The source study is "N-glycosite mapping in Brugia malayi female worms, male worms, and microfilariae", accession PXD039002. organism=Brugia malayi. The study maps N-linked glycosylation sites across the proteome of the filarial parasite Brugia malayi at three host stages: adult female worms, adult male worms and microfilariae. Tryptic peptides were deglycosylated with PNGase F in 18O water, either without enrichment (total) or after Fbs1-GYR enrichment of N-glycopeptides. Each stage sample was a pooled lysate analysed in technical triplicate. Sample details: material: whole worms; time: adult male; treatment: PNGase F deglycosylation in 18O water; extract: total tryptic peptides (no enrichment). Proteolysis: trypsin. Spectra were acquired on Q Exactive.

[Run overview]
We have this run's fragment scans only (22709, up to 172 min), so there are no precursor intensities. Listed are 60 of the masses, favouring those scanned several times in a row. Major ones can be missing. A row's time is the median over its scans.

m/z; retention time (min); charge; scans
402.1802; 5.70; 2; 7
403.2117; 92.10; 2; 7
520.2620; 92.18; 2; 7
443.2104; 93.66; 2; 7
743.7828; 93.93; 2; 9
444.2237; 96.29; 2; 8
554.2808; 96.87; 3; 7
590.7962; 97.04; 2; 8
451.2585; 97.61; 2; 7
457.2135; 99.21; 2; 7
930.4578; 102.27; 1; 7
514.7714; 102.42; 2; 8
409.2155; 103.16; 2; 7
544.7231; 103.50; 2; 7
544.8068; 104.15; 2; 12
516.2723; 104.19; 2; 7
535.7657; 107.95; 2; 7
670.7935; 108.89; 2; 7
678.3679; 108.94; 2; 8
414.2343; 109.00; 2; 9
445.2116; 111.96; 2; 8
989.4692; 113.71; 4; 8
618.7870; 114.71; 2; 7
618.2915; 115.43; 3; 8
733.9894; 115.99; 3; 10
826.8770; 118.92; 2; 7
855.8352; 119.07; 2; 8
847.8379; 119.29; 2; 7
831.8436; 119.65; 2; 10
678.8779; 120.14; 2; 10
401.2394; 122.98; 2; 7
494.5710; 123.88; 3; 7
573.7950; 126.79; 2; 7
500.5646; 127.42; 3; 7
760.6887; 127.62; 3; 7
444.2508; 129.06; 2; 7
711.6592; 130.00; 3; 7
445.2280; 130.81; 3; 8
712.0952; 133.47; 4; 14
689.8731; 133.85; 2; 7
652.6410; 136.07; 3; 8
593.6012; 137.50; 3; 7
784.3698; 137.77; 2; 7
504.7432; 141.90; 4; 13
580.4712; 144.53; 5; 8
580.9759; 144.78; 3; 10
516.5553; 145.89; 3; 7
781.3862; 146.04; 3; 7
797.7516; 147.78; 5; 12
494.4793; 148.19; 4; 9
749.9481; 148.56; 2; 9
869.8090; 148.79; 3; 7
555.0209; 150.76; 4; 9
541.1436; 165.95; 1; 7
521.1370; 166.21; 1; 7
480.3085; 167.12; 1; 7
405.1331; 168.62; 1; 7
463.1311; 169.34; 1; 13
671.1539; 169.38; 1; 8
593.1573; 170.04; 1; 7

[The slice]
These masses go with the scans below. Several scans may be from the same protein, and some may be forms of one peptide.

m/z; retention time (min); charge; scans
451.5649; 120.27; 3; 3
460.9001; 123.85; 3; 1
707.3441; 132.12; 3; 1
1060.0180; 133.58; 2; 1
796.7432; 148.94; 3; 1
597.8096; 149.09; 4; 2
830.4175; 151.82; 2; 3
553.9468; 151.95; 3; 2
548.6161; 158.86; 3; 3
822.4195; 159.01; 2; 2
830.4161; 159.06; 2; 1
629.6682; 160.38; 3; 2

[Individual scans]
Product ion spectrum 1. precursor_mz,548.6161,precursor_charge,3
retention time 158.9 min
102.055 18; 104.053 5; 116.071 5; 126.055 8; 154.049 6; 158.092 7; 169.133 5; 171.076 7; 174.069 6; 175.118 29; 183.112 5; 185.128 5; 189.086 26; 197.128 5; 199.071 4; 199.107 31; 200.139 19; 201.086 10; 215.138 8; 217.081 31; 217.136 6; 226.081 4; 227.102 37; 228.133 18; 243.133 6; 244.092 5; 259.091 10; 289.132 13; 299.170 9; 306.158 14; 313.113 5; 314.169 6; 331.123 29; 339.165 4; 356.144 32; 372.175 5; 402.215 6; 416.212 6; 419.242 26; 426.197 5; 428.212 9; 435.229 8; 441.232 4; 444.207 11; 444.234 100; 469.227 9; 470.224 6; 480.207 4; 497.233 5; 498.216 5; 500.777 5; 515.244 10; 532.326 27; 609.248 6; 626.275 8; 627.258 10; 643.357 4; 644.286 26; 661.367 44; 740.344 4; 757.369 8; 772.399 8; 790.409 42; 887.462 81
Marked peaks: 175.118 = y1, 306.158 = y2, 419.242 = y3, 532.326 = y4, 661.367 = y5, 790.409 = y6, 887.462 = y7, 444.234 = y7(2+), 500.777 = y8(2+), 217.081 = b2, 331.123 = b3, 444.207 = b4, 515.244 = b5, 644.286 = b6, 757.369 = b7, 158.092 = y1-NH3, 289.132 = y2-NH3, 402.215 = y3-NH3, 643.357 = y5-H2O, 772.399 = y6-H2O, 435.229 = y7-H2O(2+), 199.071 = b2-H2O, 313.113 = b3-H2O, 426.197 = b4-H2O, 497.233 = b5-H2O, 498.216 = b5-NH3, 626.275 = b6-H2O, 627.258 = b6-NH3, 740.344 = b7-NH3, 189.086 = a2, 416.212 = a4, 185.128 = int(LA), 199.107 = int(PE-CO), 200.139 = int(NL-CO), 201.086 = int(AE), 215.138 = int(EI-CO), 226.081 = int(EN-H2O), 227.102 = int(PE), 228.133 = int(NL), 243.133 = int(EI), 244.092 = int(EN), 259.091 = int(EE), 299.170 = int(NLA), 314.169 = int(LAE), 356.144 = int(PEE), 372.175 = int(EEI), 428.212 = int(ENLA), 469.227 = int(EIPE), 102.055 = E immonium, 104.053 = M immonium
Candidate peptides:
#1 SENLAEIPEEILMR - very high

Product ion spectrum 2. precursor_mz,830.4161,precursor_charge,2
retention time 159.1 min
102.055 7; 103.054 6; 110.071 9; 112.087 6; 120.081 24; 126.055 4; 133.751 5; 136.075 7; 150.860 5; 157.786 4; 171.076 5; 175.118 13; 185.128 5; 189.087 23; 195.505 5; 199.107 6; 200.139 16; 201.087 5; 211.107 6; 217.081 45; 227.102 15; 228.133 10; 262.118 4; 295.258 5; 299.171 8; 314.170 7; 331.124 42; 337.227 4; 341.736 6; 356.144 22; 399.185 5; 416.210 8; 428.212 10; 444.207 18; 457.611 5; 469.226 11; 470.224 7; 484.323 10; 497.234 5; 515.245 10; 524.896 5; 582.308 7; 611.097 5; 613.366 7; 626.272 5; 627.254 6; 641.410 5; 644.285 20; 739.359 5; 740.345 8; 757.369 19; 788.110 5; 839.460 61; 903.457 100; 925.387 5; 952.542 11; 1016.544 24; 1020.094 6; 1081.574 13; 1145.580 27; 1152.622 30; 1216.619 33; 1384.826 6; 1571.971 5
Relative to scan 1, the neutral mass is about 15.99 Da heavier. Shared peaks include scan 1's b2, b3, b4, b5, b6, b7 and y1. Shifted by that mass: that scan's y7 to 903.457.
Marked peaks: 175.118 = y1, 903.457 = y7, 1016.544 = y8, 1145.580 = y9, 1216.619 = y10, 217.081 = b2, 331.124 = b3, 444.207 = b4, 515.245 = b5, 644.285 = b6, 757.369 = b7, 484.323 = y4-CH4SO, 613.366 = y5-CH4SO, 839.460 = y7-CH4SO, 952.542 = y8-CH4SO, 1152.622 = y10-CH4SO, 497.234 = b5-H2O, 626.272 = b6-H2O, 627.254 = b6-NH3, 739.359 = b7-H2O, 740.345 = b7-NH3, 189.087 = a2, 416.210 = a4, 185.128 = int(LA), 199.107 = int(PE-CO), 200.139 = int(NL-CO), 201.087 = int(AE), 227.102 = int(PE), 228.133 = int(NL), 299.171 = int(NLA), 314.170 = int(LAE), 356.144 = int(PEE), 428.212 = int(ENLA), 469.226 = int(EIPE), 582.308 = int(PEEIL), 102.055 = E immonium, 112.087 = R-NH3 immonium
Candidate peptides:
#1 SENLAEIPEEILM[+15.9949]R - very high

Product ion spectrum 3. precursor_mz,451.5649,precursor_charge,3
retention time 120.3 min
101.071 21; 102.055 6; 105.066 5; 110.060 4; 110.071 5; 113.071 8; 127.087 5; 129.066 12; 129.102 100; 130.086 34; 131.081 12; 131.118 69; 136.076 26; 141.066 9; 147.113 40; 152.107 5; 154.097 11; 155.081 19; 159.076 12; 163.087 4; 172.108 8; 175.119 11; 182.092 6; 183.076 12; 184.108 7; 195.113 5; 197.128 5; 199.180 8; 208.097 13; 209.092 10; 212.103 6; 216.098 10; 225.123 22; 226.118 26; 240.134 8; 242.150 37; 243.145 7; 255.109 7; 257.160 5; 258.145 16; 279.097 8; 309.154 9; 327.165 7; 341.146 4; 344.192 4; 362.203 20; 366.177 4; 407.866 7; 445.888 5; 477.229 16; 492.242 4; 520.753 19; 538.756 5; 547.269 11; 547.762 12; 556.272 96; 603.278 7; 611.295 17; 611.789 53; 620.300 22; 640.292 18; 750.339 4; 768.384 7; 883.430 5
Marked peaks: 147.113 = y1, 362.203 = y3, 477.229 = y4, 640.292 = y5, 768.384 = y6, 492.242 = y8(2+), 520.753 = y9(2+), 556.272 = y10(2+), 620.300 = y11(2+), 242.150 = b2, 129.102 = y1-H2O, 130.086 = y1-NH3, 257.160 = y2-H2O, 258.145 = y2-NH3, 344.192 = y3-H2O, 547.269 = y10-H2O(2+), 547.762 = y10-NH3(2+), 611.295 = y11-H2O(2+), 611.789 = y11-NH3(2+), 225.123 = b2-NH3, 445.888 = precursor-NH3(3+), 129.066 = int(AG), 131.081 = int(GT-CO), 141.066 = int(GT-H2O), 159.076 = int(GT), 216.098 = int(TN), 243.145 = int(NK), 279.097 = int(YD), 101.071 = Q immonium, 136.076 = Y immonium
Candidate peptides:
#1 LQAGTNKYDSQK - very high

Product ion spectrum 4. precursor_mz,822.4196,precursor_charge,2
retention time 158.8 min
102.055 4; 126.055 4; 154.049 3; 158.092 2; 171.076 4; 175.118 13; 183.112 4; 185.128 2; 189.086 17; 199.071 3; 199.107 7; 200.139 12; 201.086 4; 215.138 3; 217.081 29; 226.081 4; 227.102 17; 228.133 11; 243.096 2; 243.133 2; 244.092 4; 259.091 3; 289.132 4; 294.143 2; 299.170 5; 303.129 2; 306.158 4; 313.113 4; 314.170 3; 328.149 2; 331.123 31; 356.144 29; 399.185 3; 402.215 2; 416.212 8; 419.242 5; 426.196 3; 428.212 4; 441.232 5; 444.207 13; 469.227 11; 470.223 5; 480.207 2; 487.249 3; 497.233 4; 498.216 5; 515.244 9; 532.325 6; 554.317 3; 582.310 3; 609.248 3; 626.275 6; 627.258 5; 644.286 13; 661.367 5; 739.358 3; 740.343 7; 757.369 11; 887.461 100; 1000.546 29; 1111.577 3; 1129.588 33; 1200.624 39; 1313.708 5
The same neutral mass as scan 1, in a different charge state and at about the same time. Shared peaks include scan 1's b6, b7, y1, y2, y3, y4, y5 and y7.
Marked peaks: 175.118 = y1, 306.158 = y2, 419.242 = y3, 532.325 = y4, 661.367 = y5, 887.461 = y7, 1000.546 = y8, 1129.588 = y9, 1200.624 = y10, 1313.708 = y11, 217.081 = b2, 331.123 = b3, 444.207 = b4, 515.244 = b5, 644.286 = b6, 757.369 = b7, 158.092 = y1-NH3, 289.132 = y2-NH3, 402.215 = y3-NH3, 1111.577 = y9-H2O, 199.071 = b2-H2O, 313.113 = b3-H2O, 426.196 = b4-H2O, 497.233 = b5-H2O, 498.216 = b5-NH3, 626.275 = b6-H2O, 627.258 = b6-NH3, 739.358 = b7-H2O, 740.343 = b7-NH3, 189.086 = a2, 303.129 = a3, 416.212 = a4, 487.249 = a5, 185.128 = int(LA), 199.107 = int(PE-CO), 200.139 = int(NL-CO), 201.086 = int(AE), 215.138 = int(EI-CO), 226.081 = int(EN-H2O), 227.102 = int(PE), 228.133 = int(NL), 243.133 = int(EI), 244.092 = int(EN), 259.091 = int(EE), 299.170 = int(NLA), 314.170 = int(LAE), 356.144 = int(PEE), 428.212 = int(ENLA), 469.227 = int(EIPE), 582.310 = int(PEEIL), 102.055 = E immonium
Candidate peptides:
#1 SENLAEIPEEILMR - very high

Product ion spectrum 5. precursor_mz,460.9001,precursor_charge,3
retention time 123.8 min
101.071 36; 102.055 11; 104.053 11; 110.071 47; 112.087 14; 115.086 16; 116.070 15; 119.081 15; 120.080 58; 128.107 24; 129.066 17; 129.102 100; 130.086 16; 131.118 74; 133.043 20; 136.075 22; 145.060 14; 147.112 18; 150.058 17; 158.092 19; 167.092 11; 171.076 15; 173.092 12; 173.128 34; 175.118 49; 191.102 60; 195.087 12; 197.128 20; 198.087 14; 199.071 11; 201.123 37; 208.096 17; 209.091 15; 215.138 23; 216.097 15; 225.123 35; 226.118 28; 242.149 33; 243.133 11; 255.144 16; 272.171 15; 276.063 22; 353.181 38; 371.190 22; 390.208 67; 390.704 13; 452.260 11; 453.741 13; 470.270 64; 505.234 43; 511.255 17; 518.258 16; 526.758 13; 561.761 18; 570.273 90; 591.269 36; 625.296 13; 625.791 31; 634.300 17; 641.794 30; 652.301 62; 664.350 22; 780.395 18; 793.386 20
Marked peaks: 175.118 = y1, 390.208 = y3, 505.234 = y4, 652.301 = y5, 780.395 = y6, 390.704 = y6(2+), 526.758 = y9(2+), 570.273 = y10(2+), 634.300 = y11(2+), 242.149 = b2, 158.092 = y1-NH3, 561.761 = y10-NH3(2+), 625.296 = y11-H2O(2+), 625.791 = y11-NH3(2+), 225.123 = b2-NH3, 101.071 = Q immonium, 112.087 = R-NH3 immonium, 120.080 = F immonium
Candidate peptides:
#1 LQSGTNKFDSQR - very high

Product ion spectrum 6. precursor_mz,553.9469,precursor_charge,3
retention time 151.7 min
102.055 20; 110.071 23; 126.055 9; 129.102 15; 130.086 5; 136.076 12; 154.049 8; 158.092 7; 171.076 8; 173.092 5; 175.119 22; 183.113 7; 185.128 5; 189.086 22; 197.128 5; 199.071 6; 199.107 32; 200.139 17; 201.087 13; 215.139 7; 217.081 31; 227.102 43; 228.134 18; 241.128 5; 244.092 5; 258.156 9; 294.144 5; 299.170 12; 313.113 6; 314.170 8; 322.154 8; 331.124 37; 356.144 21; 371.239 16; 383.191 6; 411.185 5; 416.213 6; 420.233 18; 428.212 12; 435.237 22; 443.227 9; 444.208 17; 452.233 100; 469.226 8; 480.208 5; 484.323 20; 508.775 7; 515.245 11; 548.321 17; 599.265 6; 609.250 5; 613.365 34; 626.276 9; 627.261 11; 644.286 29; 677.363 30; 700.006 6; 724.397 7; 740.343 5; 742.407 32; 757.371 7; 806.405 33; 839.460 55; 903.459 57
Same neutral mass as scan 2, at another charge, but 7 min earlier. The peaks in common include that scan's b2, b3, b4, b5, b6, b7, y1 and y7.
Marked peaks: 175.119 = y1, 322.154 = y2, 435.237 = y3, 548.321 = y4, 677.363 = y5, 806.405 = y6, 903.459 = y7, 452.233 = y7(2+), 508.775 = y8(2+), 217.081 = b2, 331.124 = b3, 444.208 = b4, 515.245 = b5, 644.286 = b6, 757.371 = b7, 158.092 = y1-NH3, 258.156 = y2-CH4SO, 371.239 = y3-CH4SO, 484.323 = y4-CH4SO, 613.365 = y5-CH4SO, 742.407 = y6-CH4SO, 839.460 = y7-CH4SO, 420.233 = y7-CH4SO(2+), 443.227 = y7-H2O(2+), 199.071 = b2-H2O, 313.113 = b3-H2O, 626.276 = b6-H2O, 627.261 = b6-NH3, 740.343 = b7-NH3, 189.086 = a2, 416.213 = a4, 173.092 = int(AE-CO), 185.128 = int(LA), 199.107 = int(PE-CO), 200.139 = int(NL-CO), 201.087 = int(AE), 227.102 = int(PE), 228.134 = int(NL), 244.092 = int(EN), 299.170 = int(NLA), 314.170 = int(LAE), 356.144 = int(PEE), 428.212 = int(ENLA), 469.226 = int(EIPE), 102.055 = E immonium
Candidate peptides:
#1 SENLAEIPEEILM[+15.9949]R - very high

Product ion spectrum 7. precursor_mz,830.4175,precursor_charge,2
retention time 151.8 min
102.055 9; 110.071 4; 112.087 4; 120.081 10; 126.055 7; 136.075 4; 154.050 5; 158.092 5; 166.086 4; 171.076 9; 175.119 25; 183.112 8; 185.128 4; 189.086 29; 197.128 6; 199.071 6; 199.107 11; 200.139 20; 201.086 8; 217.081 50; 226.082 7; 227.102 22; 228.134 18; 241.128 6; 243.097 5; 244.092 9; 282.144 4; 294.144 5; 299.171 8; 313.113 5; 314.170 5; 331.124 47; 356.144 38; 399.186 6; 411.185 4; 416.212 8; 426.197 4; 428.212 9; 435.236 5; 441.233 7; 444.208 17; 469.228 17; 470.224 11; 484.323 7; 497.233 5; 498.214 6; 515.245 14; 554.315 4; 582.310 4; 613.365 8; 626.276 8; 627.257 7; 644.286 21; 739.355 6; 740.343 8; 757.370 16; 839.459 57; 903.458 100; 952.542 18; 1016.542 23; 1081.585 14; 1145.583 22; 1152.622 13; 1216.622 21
Same neutral mass as scan 6, at another charge and at about the same time. Shared peaks include that scan's b3, b4, b5, b6, b7, y1, y3 and y7.
Marked peaks: 175.119 = y1, 435.236 = y3, 903.458 = y7, 1016.542 = y8, 1145.583 = y9, 1216.622 = y10, 217.081 = b2, 331.124 = b3, 444.208 = b4, 515.245 = b5, 644.286 = b6, 757.370 = b7, 158.092 = y1-NH3, 484.323 = y4-CH4SO, 613.365 = y5-CH4SO, 839.459 = y7-CH4SO, 952.542 = y8-CH4SO, 1081.585 = y9-CH4SO, 1152.622 = y10-CH4SO, 199.071 = b2-H2O, 313.113 = b3-H2O, 426.197 = b4-H2O, 497.233 = b5-H2O, 498.214 = b5-NH3, 626.276 = b6-H2O, 627.257 = b6-NH3, 739.355 = b7-H2O, 740.343 = b7-NH3, 189.086 = a2, 416.212 = a4, 185.128 = int(LA), 199.107 = int(PE-CO), 200.139 = int(NL-CO), 201.086 = int(AE), 226.082 = int(EN-H2O), 227.102 = int(PE), 228.134 = int(NL), 244.092 = int(EN), 299.171 = int(NLA), 314.170 = int(LAE), 356.144 = int(PEE), 428.212 = int(ENLA), 469.228 = int(EIPE), 582.310 = int(PEEIL), 102.055 = E immonium, 112.087 = R-NH3 immonium
Candidate peptides:
#1 SENLAEIPEEILM[+15.9949]R - very high

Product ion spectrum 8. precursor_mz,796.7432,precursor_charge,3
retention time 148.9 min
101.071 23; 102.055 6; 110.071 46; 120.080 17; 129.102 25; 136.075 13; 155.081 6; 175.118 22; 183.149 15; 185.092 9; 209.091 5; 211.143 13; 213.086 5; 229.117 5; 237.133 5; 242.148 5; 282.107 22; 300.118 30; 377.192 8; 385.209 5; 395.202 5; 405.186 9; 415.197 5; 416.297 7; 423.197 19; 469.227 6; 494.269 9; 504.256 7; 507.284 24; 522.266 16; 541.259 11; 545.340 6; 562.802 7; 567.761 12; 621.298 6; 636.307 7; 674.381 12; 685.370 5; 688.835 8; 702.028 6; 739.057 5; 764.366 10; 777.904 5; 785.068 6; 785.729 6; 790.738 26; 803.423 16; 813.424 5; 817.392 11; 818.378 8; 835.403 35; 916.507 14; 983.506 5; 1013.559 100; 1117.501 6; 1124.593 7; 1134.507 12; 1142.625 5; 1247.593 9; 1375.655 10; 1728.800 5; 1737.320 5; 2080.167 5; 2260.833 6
Marked peaks: 175.118 = y1, 416.297 = y3, 545.340 = y4, 674.381 = y5, 803.423 = y6, 916.507 = y7, 1013.559 = y8, 507.284 = y8(2+), 685.370 = y11(2+), 983.506 = y17(2+), 423.197 = b4, 522.266 = b5, 636.307 = b6, 764.366 = b7, 835.403 = b8, 1134.507 = b11, 567.761 = b11(2+), 1247.593 = b12, 1375.655 = b13, 1124.593 = y9-NH3, 562.802 = y9-NH3(2+), 405.186 = b4-H2O, 504.256 = b5-H2O, 817.392 = b8-H2O, 818.378 = b8-NH3, 102.055 = a1, 395.202 = a4, 494.269 = a5, 790.738 = precursor-H2O(3+), 183.149 = int(PL-CO), 185.092 = int(PS), 211.143 = int(PL), 229.117 = int(DL), 237.133 = int(VH), 242.148 = int(LQ), 282.107 = int(PSD-H2O), 300.118 = int(PSD), 469.227 = int(PLEE), 541.259 = int(PSDLQ), 101.071 = Q immonium, 110.071 = H immonium
Candidate peptides:
#1 EGVHVNQAPSDLQPLEEEKIR - very high

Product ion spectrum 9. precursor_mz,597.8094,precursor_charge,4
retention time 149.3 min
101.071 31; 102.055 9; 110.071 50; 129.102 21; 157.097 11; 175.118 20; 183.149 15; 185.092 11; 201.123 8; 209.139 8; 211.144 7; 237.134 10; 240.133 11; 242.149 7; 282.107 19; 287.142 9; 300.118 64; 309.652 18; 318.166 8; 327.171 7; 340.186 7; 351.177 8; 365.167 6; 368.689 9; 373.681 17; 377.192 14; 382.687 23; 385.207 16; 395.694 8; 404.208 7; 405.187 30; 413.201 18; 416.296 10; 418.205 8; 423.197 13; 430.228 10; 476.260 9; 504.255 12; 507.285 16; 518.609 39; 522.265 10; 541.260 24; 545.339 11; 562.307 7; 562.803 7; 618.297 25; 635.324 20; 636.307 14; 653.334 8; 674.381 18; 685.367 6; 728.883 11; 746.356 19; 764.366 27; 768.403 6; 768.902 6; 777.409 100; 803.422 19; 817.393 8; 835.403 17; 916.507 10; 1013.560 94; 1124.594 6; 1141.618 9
Same neutral mass as scan 8, in a different charge state and at about the same time. Recurring here: that scan's y3, y4, y5, y6, y7, y8, y8(2+) and y11(2+).
Marked peaks: 175.118 = y1, 416.296 = y3, 545.339 = y4, 674.381 = y5, 803.422 = y6, 916.507 = y7, 1013.560 = y8, 507.285 = y8(2+), 1141.618 = y9, 685.367 = y11(2+), 728.883 = y12(2+), 777.409 = y13(2+), 518.609 = y13(3+), 423.197 = b4, 522.265 = b5, 636.307 = b6, 764.366 = b7, 382.687 = b7(2+), 835.403 = b8, 418.205 = b8(2+), 1124.594 = y9-NH3, 562.307 = y9-H2O(2+), 562.803 = y9-NH3(2+), 768.403 = y13-H2O(2+), 768.902 = y13-NH3(2+), 405.187 = b4-H2O, 504.255 = b5-H2O, 618.297 = b6-H2O, 309.652 = b6-H2O(2+), 746.356 = b7-H2O, 373.681 = b7-H2O(2+), 817.393 = b8-H2O, 102.055 = a1, 129.102 = int(GV-CO), 157.097 = int(GV), 183.149 = int(PL-CO), 185.092 = int(PS), 209.139 = int(VH-CO), 211.144 = int(PL), 237.134 = int(VH), 242.149 = int(LQ), 282.107 = int(PSD-H2O), 300.118 = int(PSD), 340.186 = int(PLE), 351.177 = int(HVN), 413.201 = int(PSDL), 541.260 = int(PSDLQ), 101.071 = Q immonium, 110.071 = H immonium
Candidate peptides:
#1 EGVHVNQAPSDLQPLEEEKIR - very high

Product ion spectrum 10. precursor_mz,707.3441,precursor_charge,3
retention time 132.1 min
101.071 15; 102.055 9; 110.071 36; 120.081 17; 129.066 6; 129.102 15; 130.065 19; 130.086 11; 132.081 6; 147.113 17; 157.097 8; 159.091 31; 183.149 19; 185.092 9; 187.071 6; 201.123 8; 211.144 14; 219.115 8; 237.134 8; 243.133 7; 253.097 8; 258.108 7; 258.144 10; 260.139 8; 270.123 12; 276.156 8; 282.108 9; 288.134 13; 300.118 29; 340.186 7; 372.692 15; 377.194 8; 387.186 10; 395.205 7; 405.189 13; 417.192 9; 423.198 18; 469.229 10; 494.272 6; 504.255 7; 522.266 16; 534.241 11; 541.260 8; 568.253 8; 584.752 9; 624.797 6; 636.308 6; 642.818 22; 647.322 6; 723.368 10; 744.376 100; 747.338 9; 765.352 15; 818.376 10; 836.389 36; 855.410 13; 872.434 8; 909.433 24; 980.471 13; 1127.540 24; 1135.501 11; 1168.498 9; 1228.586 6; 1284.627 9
Relative to scan 8, this peptide measures about 268.20 Da lighter. Shared peaks include scan 8's b4, b5 and b6.
Marked peaks: 147.113 = y1, 276.156 = y2, 534.241 = y4, 647.322 = y5, 744.376 = y6, 372.692 = y6(2+), 872.434 = y7, 1284.627 = y11, 642.818 = y11(2+), 187.071 = b2, 423.198 = b4, 522.266 = b5, 636.308 = b6, 765.352 = b7, 836.389 = b8, 1135.501 = b11, 568.253 = b11(2+), 624.797 = b12(2+), 129.102 = y1-H2O, 130.086 = y1-NH3, 387.186 = y3-H2O, 855.410 = y7-NH3, 909.433 = y16-NH3(2+), 405.189 = b4-H2O, 504.255 = b5-H2O, 747.338 = b7-H2O, 818.376 = b8-H2O, 102.055 = a1, 258.144 = a3, 395.205 = a4, 494.272 = a5, 157.097 = int(GV), 183.149 = int(PL-CO), 185.092 = int(PS), 211.144 = int(PL), 237.134 = int(VH), 243.133 = int(LE), 282.108 = int(PSD-H2O), 300.118 = int(PSD), 340.186 = int(PLE), 469.229 = int(PLEE), 541.260 = int(PSDLQ), 101.071 = Q immonium, 110.071 = H immonium
Candidate peptides:
#1 EGVHVNQ[+0.9840]APSDLQPLEEEK - moderate
#2 EGVHVN[+0.9840]QAPSDLQPLEEEK - very low
Positional isomers that this scan does not fully resolve.

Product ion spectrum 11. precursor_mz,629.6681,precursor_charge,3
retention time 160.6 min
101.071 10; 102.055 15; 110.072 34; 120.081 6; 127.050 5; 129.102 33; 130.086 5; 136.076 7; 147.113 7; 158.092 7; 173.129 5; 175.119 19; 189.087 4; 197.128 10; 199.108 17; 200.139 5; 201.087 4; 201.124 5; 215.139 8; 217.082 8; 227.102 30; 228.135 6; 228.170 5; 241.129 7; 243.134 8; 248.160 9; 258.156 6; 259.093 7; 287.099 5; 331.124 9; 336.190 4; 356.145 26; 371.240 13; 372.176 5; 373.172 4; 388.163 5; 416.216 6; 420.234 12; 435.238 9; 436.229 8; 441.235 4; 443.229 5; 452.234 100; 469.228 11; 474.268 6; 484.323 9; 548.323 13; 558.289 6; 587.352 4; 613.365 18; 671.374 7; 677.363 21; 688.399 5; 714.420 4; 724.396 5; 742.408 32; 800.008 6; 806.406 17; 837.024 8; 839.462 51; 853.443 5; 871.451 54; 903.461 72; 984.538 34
Compared with scan 7, this peptide measures about 227.16 Da heavier. The peaks in common include scan 7's y1, y3 and y7. Shifted by that mass: scan 7's b3 to 558.289 (b5 here), b4 to 671.374 (b6 here), b5 to 742.408 (b7 here), b6 to 871.451 (b8 here), b7 to 984.538 (b9 here).
Marked peaks: 175.119 = y1, 435.238 = y3, 548.323 = y4, 677.363 = y5, 806.406 = y6, 903.461 = y7, 452.234 = y7(2+), 228.170 = b2, 558.289 = b5, 671.374 = b6, 336.190 = b6(2+), 742.408 = b7, 871.451 = b8, 436.229 = b8(2+), 984.538 = b9, 158.092 = y1-NH3, 258.156 = y2-CH4SO, 371.240 = y3-CH4SO, 484.323 = y4-CH4SO, 613.365 = y5-CH4SO, 839.462 = y7-CH4SO, 420.234 = y7-CH4SO(2+), 443.229 = y7-H2O(2+), 724.396 = b7-H2O, 853.443 = b8-H2O, 189.087 = int(SE-CO), 199.108 = int(PE-CO), 200.139 = int(NL-CO), 201.087 = int(AE), 215.139 = int(EI-CO), 217.082 = int(SE), 227.102 = int(PE), 228.135 = int(NL), 243.134 = int(EI), 259.093 = int(EE), 331.124 = int(SEN), 356.145 = int(PEE), 372.176 = int(EEI), 469.228 = int(EIPE), 102.055 = E immonium
Candidate peptides:
#1 VKSENLAEIPEEILM[+15.9949]R - very high

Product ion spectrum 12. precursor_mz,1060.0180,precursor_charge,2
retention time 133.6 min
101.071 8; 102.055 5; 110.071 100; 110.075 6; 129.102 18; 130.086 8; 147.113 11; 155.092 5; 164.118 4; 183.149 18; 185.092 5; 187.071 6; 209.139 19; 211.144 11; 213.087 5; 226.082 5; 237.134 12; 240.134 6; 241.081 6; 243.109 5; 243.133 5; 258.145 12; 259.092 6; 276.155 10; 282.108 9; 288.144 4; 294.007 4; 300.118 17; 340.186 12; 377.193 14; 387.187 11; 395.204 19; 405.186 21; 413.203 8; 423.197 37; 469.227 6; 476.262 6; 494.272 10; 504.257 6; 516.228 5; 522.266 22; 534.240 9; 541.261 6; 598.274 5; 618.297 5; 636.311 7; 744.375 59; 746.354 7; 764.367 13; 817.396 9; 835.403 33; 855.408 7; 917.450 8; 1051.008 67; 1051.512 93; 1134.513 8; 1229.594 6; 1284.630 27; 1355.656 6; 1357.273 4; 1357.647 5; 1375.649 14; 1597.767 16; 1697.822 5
Relative to scan 8, this peptide measures about 269.19 Da lighter. Shared peaks include scan 8's b4, b5, b6, b7, b8, b11 and b13. Moved by the same mass: scan 8's y3 to 147.113 (y1 here), y4 to 276.155 (y2 here), y6 to 534.240 (y4 here), y8 to 744.375 (y6 here).
Marked peaks: 147.113 = y1, 276.155 = y2, 534.240 = y4, 744.375 = y6, 1284.630 = y11, 1355.656 = y12, 1597.767 = y14, 917.450 = y16(2+), 187.071 = b2, 423.197 = b4, 522.266 = b5, 636.311 = b6, 764.367 = b7, 835.403 = b8, 1134.513 = b11, 1375.649 = b13, 129.102 = y1-H2O, 130.086 = y1-NH3, 387.187 = y3-H2O, 516.228 = y4-H2O, 855.408 = y7-NH3, 405.186 = b4-H2O, 504.257 = b5-H2O, 618.297 = b6-H2O, 746.354 = b7-H2O, 817.396 = b8-H2O, 1229.594 = b12-H2O, 1357.647 = b13-H2O, 1697.822 = b16-NH3, 102.055 = a1, 258.145 = a3, 395.204 = a4, 494.272 = a5, 1051.008 = precursor-H2O(2+), 1051.512 = precursor-NH3(2+), 183.149 = int(PL-CO), 185.092 = int(PS), 209.139 = int(VH-CO), 211.144 = int(PL), 237.134 = int(VH), 241.081 = int(EE-H2O), 243.109 = int(NQ), 243.133 = int(LE), 259.092 = int(EE), 282.108 = int(PSD-H2O), 300.118 = int(PSD), 340.186 = int(PLE), 413.203 = int(PSDL), 469.227 = int(PLEE), 541.261 = int(PSDLQ), 598.274 = int(PLEEE), 101.071 = Q immonium, 110.071 = H immonium
Candidate peptides:
#1 EGVHVNQAPSDLQPLEEEK - very high

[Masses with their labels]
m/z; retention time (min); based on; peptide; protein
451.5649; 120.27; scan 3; LQAGTNKYDSQK; Bma-unc-87
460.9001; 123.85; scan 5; LQSGTNKFDSQR; Bma-unc-87
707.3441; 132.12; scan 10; EGVHVNQ[+0.9840]APSDLQPLEEEK (site uncertain); Bma-unc-87
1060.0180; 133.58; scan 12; EGVHVNQAPSDLQPLEEEK; Bma-unc-87
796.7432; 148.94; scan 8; EGVHVNQAPSDLQPLEEEKIR; Bma-unc-87
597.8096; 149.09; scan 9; EGVHVNQAPSDLQPLEEEKIR; Bma-unc-87
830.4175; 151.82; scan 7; SENLAEIPEEILM[+15.9949]R; Bma-unc-87
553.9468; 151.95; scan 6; SENLAEIPEEILM[+15.9949]R; Bma-unc-87
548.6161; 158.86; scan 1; SENLAEIPEEILMR; Bma-unc-87
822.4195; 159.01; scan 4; SENLAEIPEEILMR; Bma-unc-87
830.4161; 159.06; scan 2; SENLAEIPEEILM[+15.9949]R; Bma-unc-87
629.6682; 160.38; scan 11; VKSENLAEIPEEILM[+15.9949]R; Bma-unc-87

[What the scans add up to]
- Scans 1, 2, 3, 4, 5, 6, 7, 8, 9, 10, 11 and 12: 6 peptides of BMA-UNC-87, isoform b (Bma-unc-87, A0A5S6PJF5). These scans cover residues 76-91, 98-109, 123-143 and 151-162 of its 376 residues.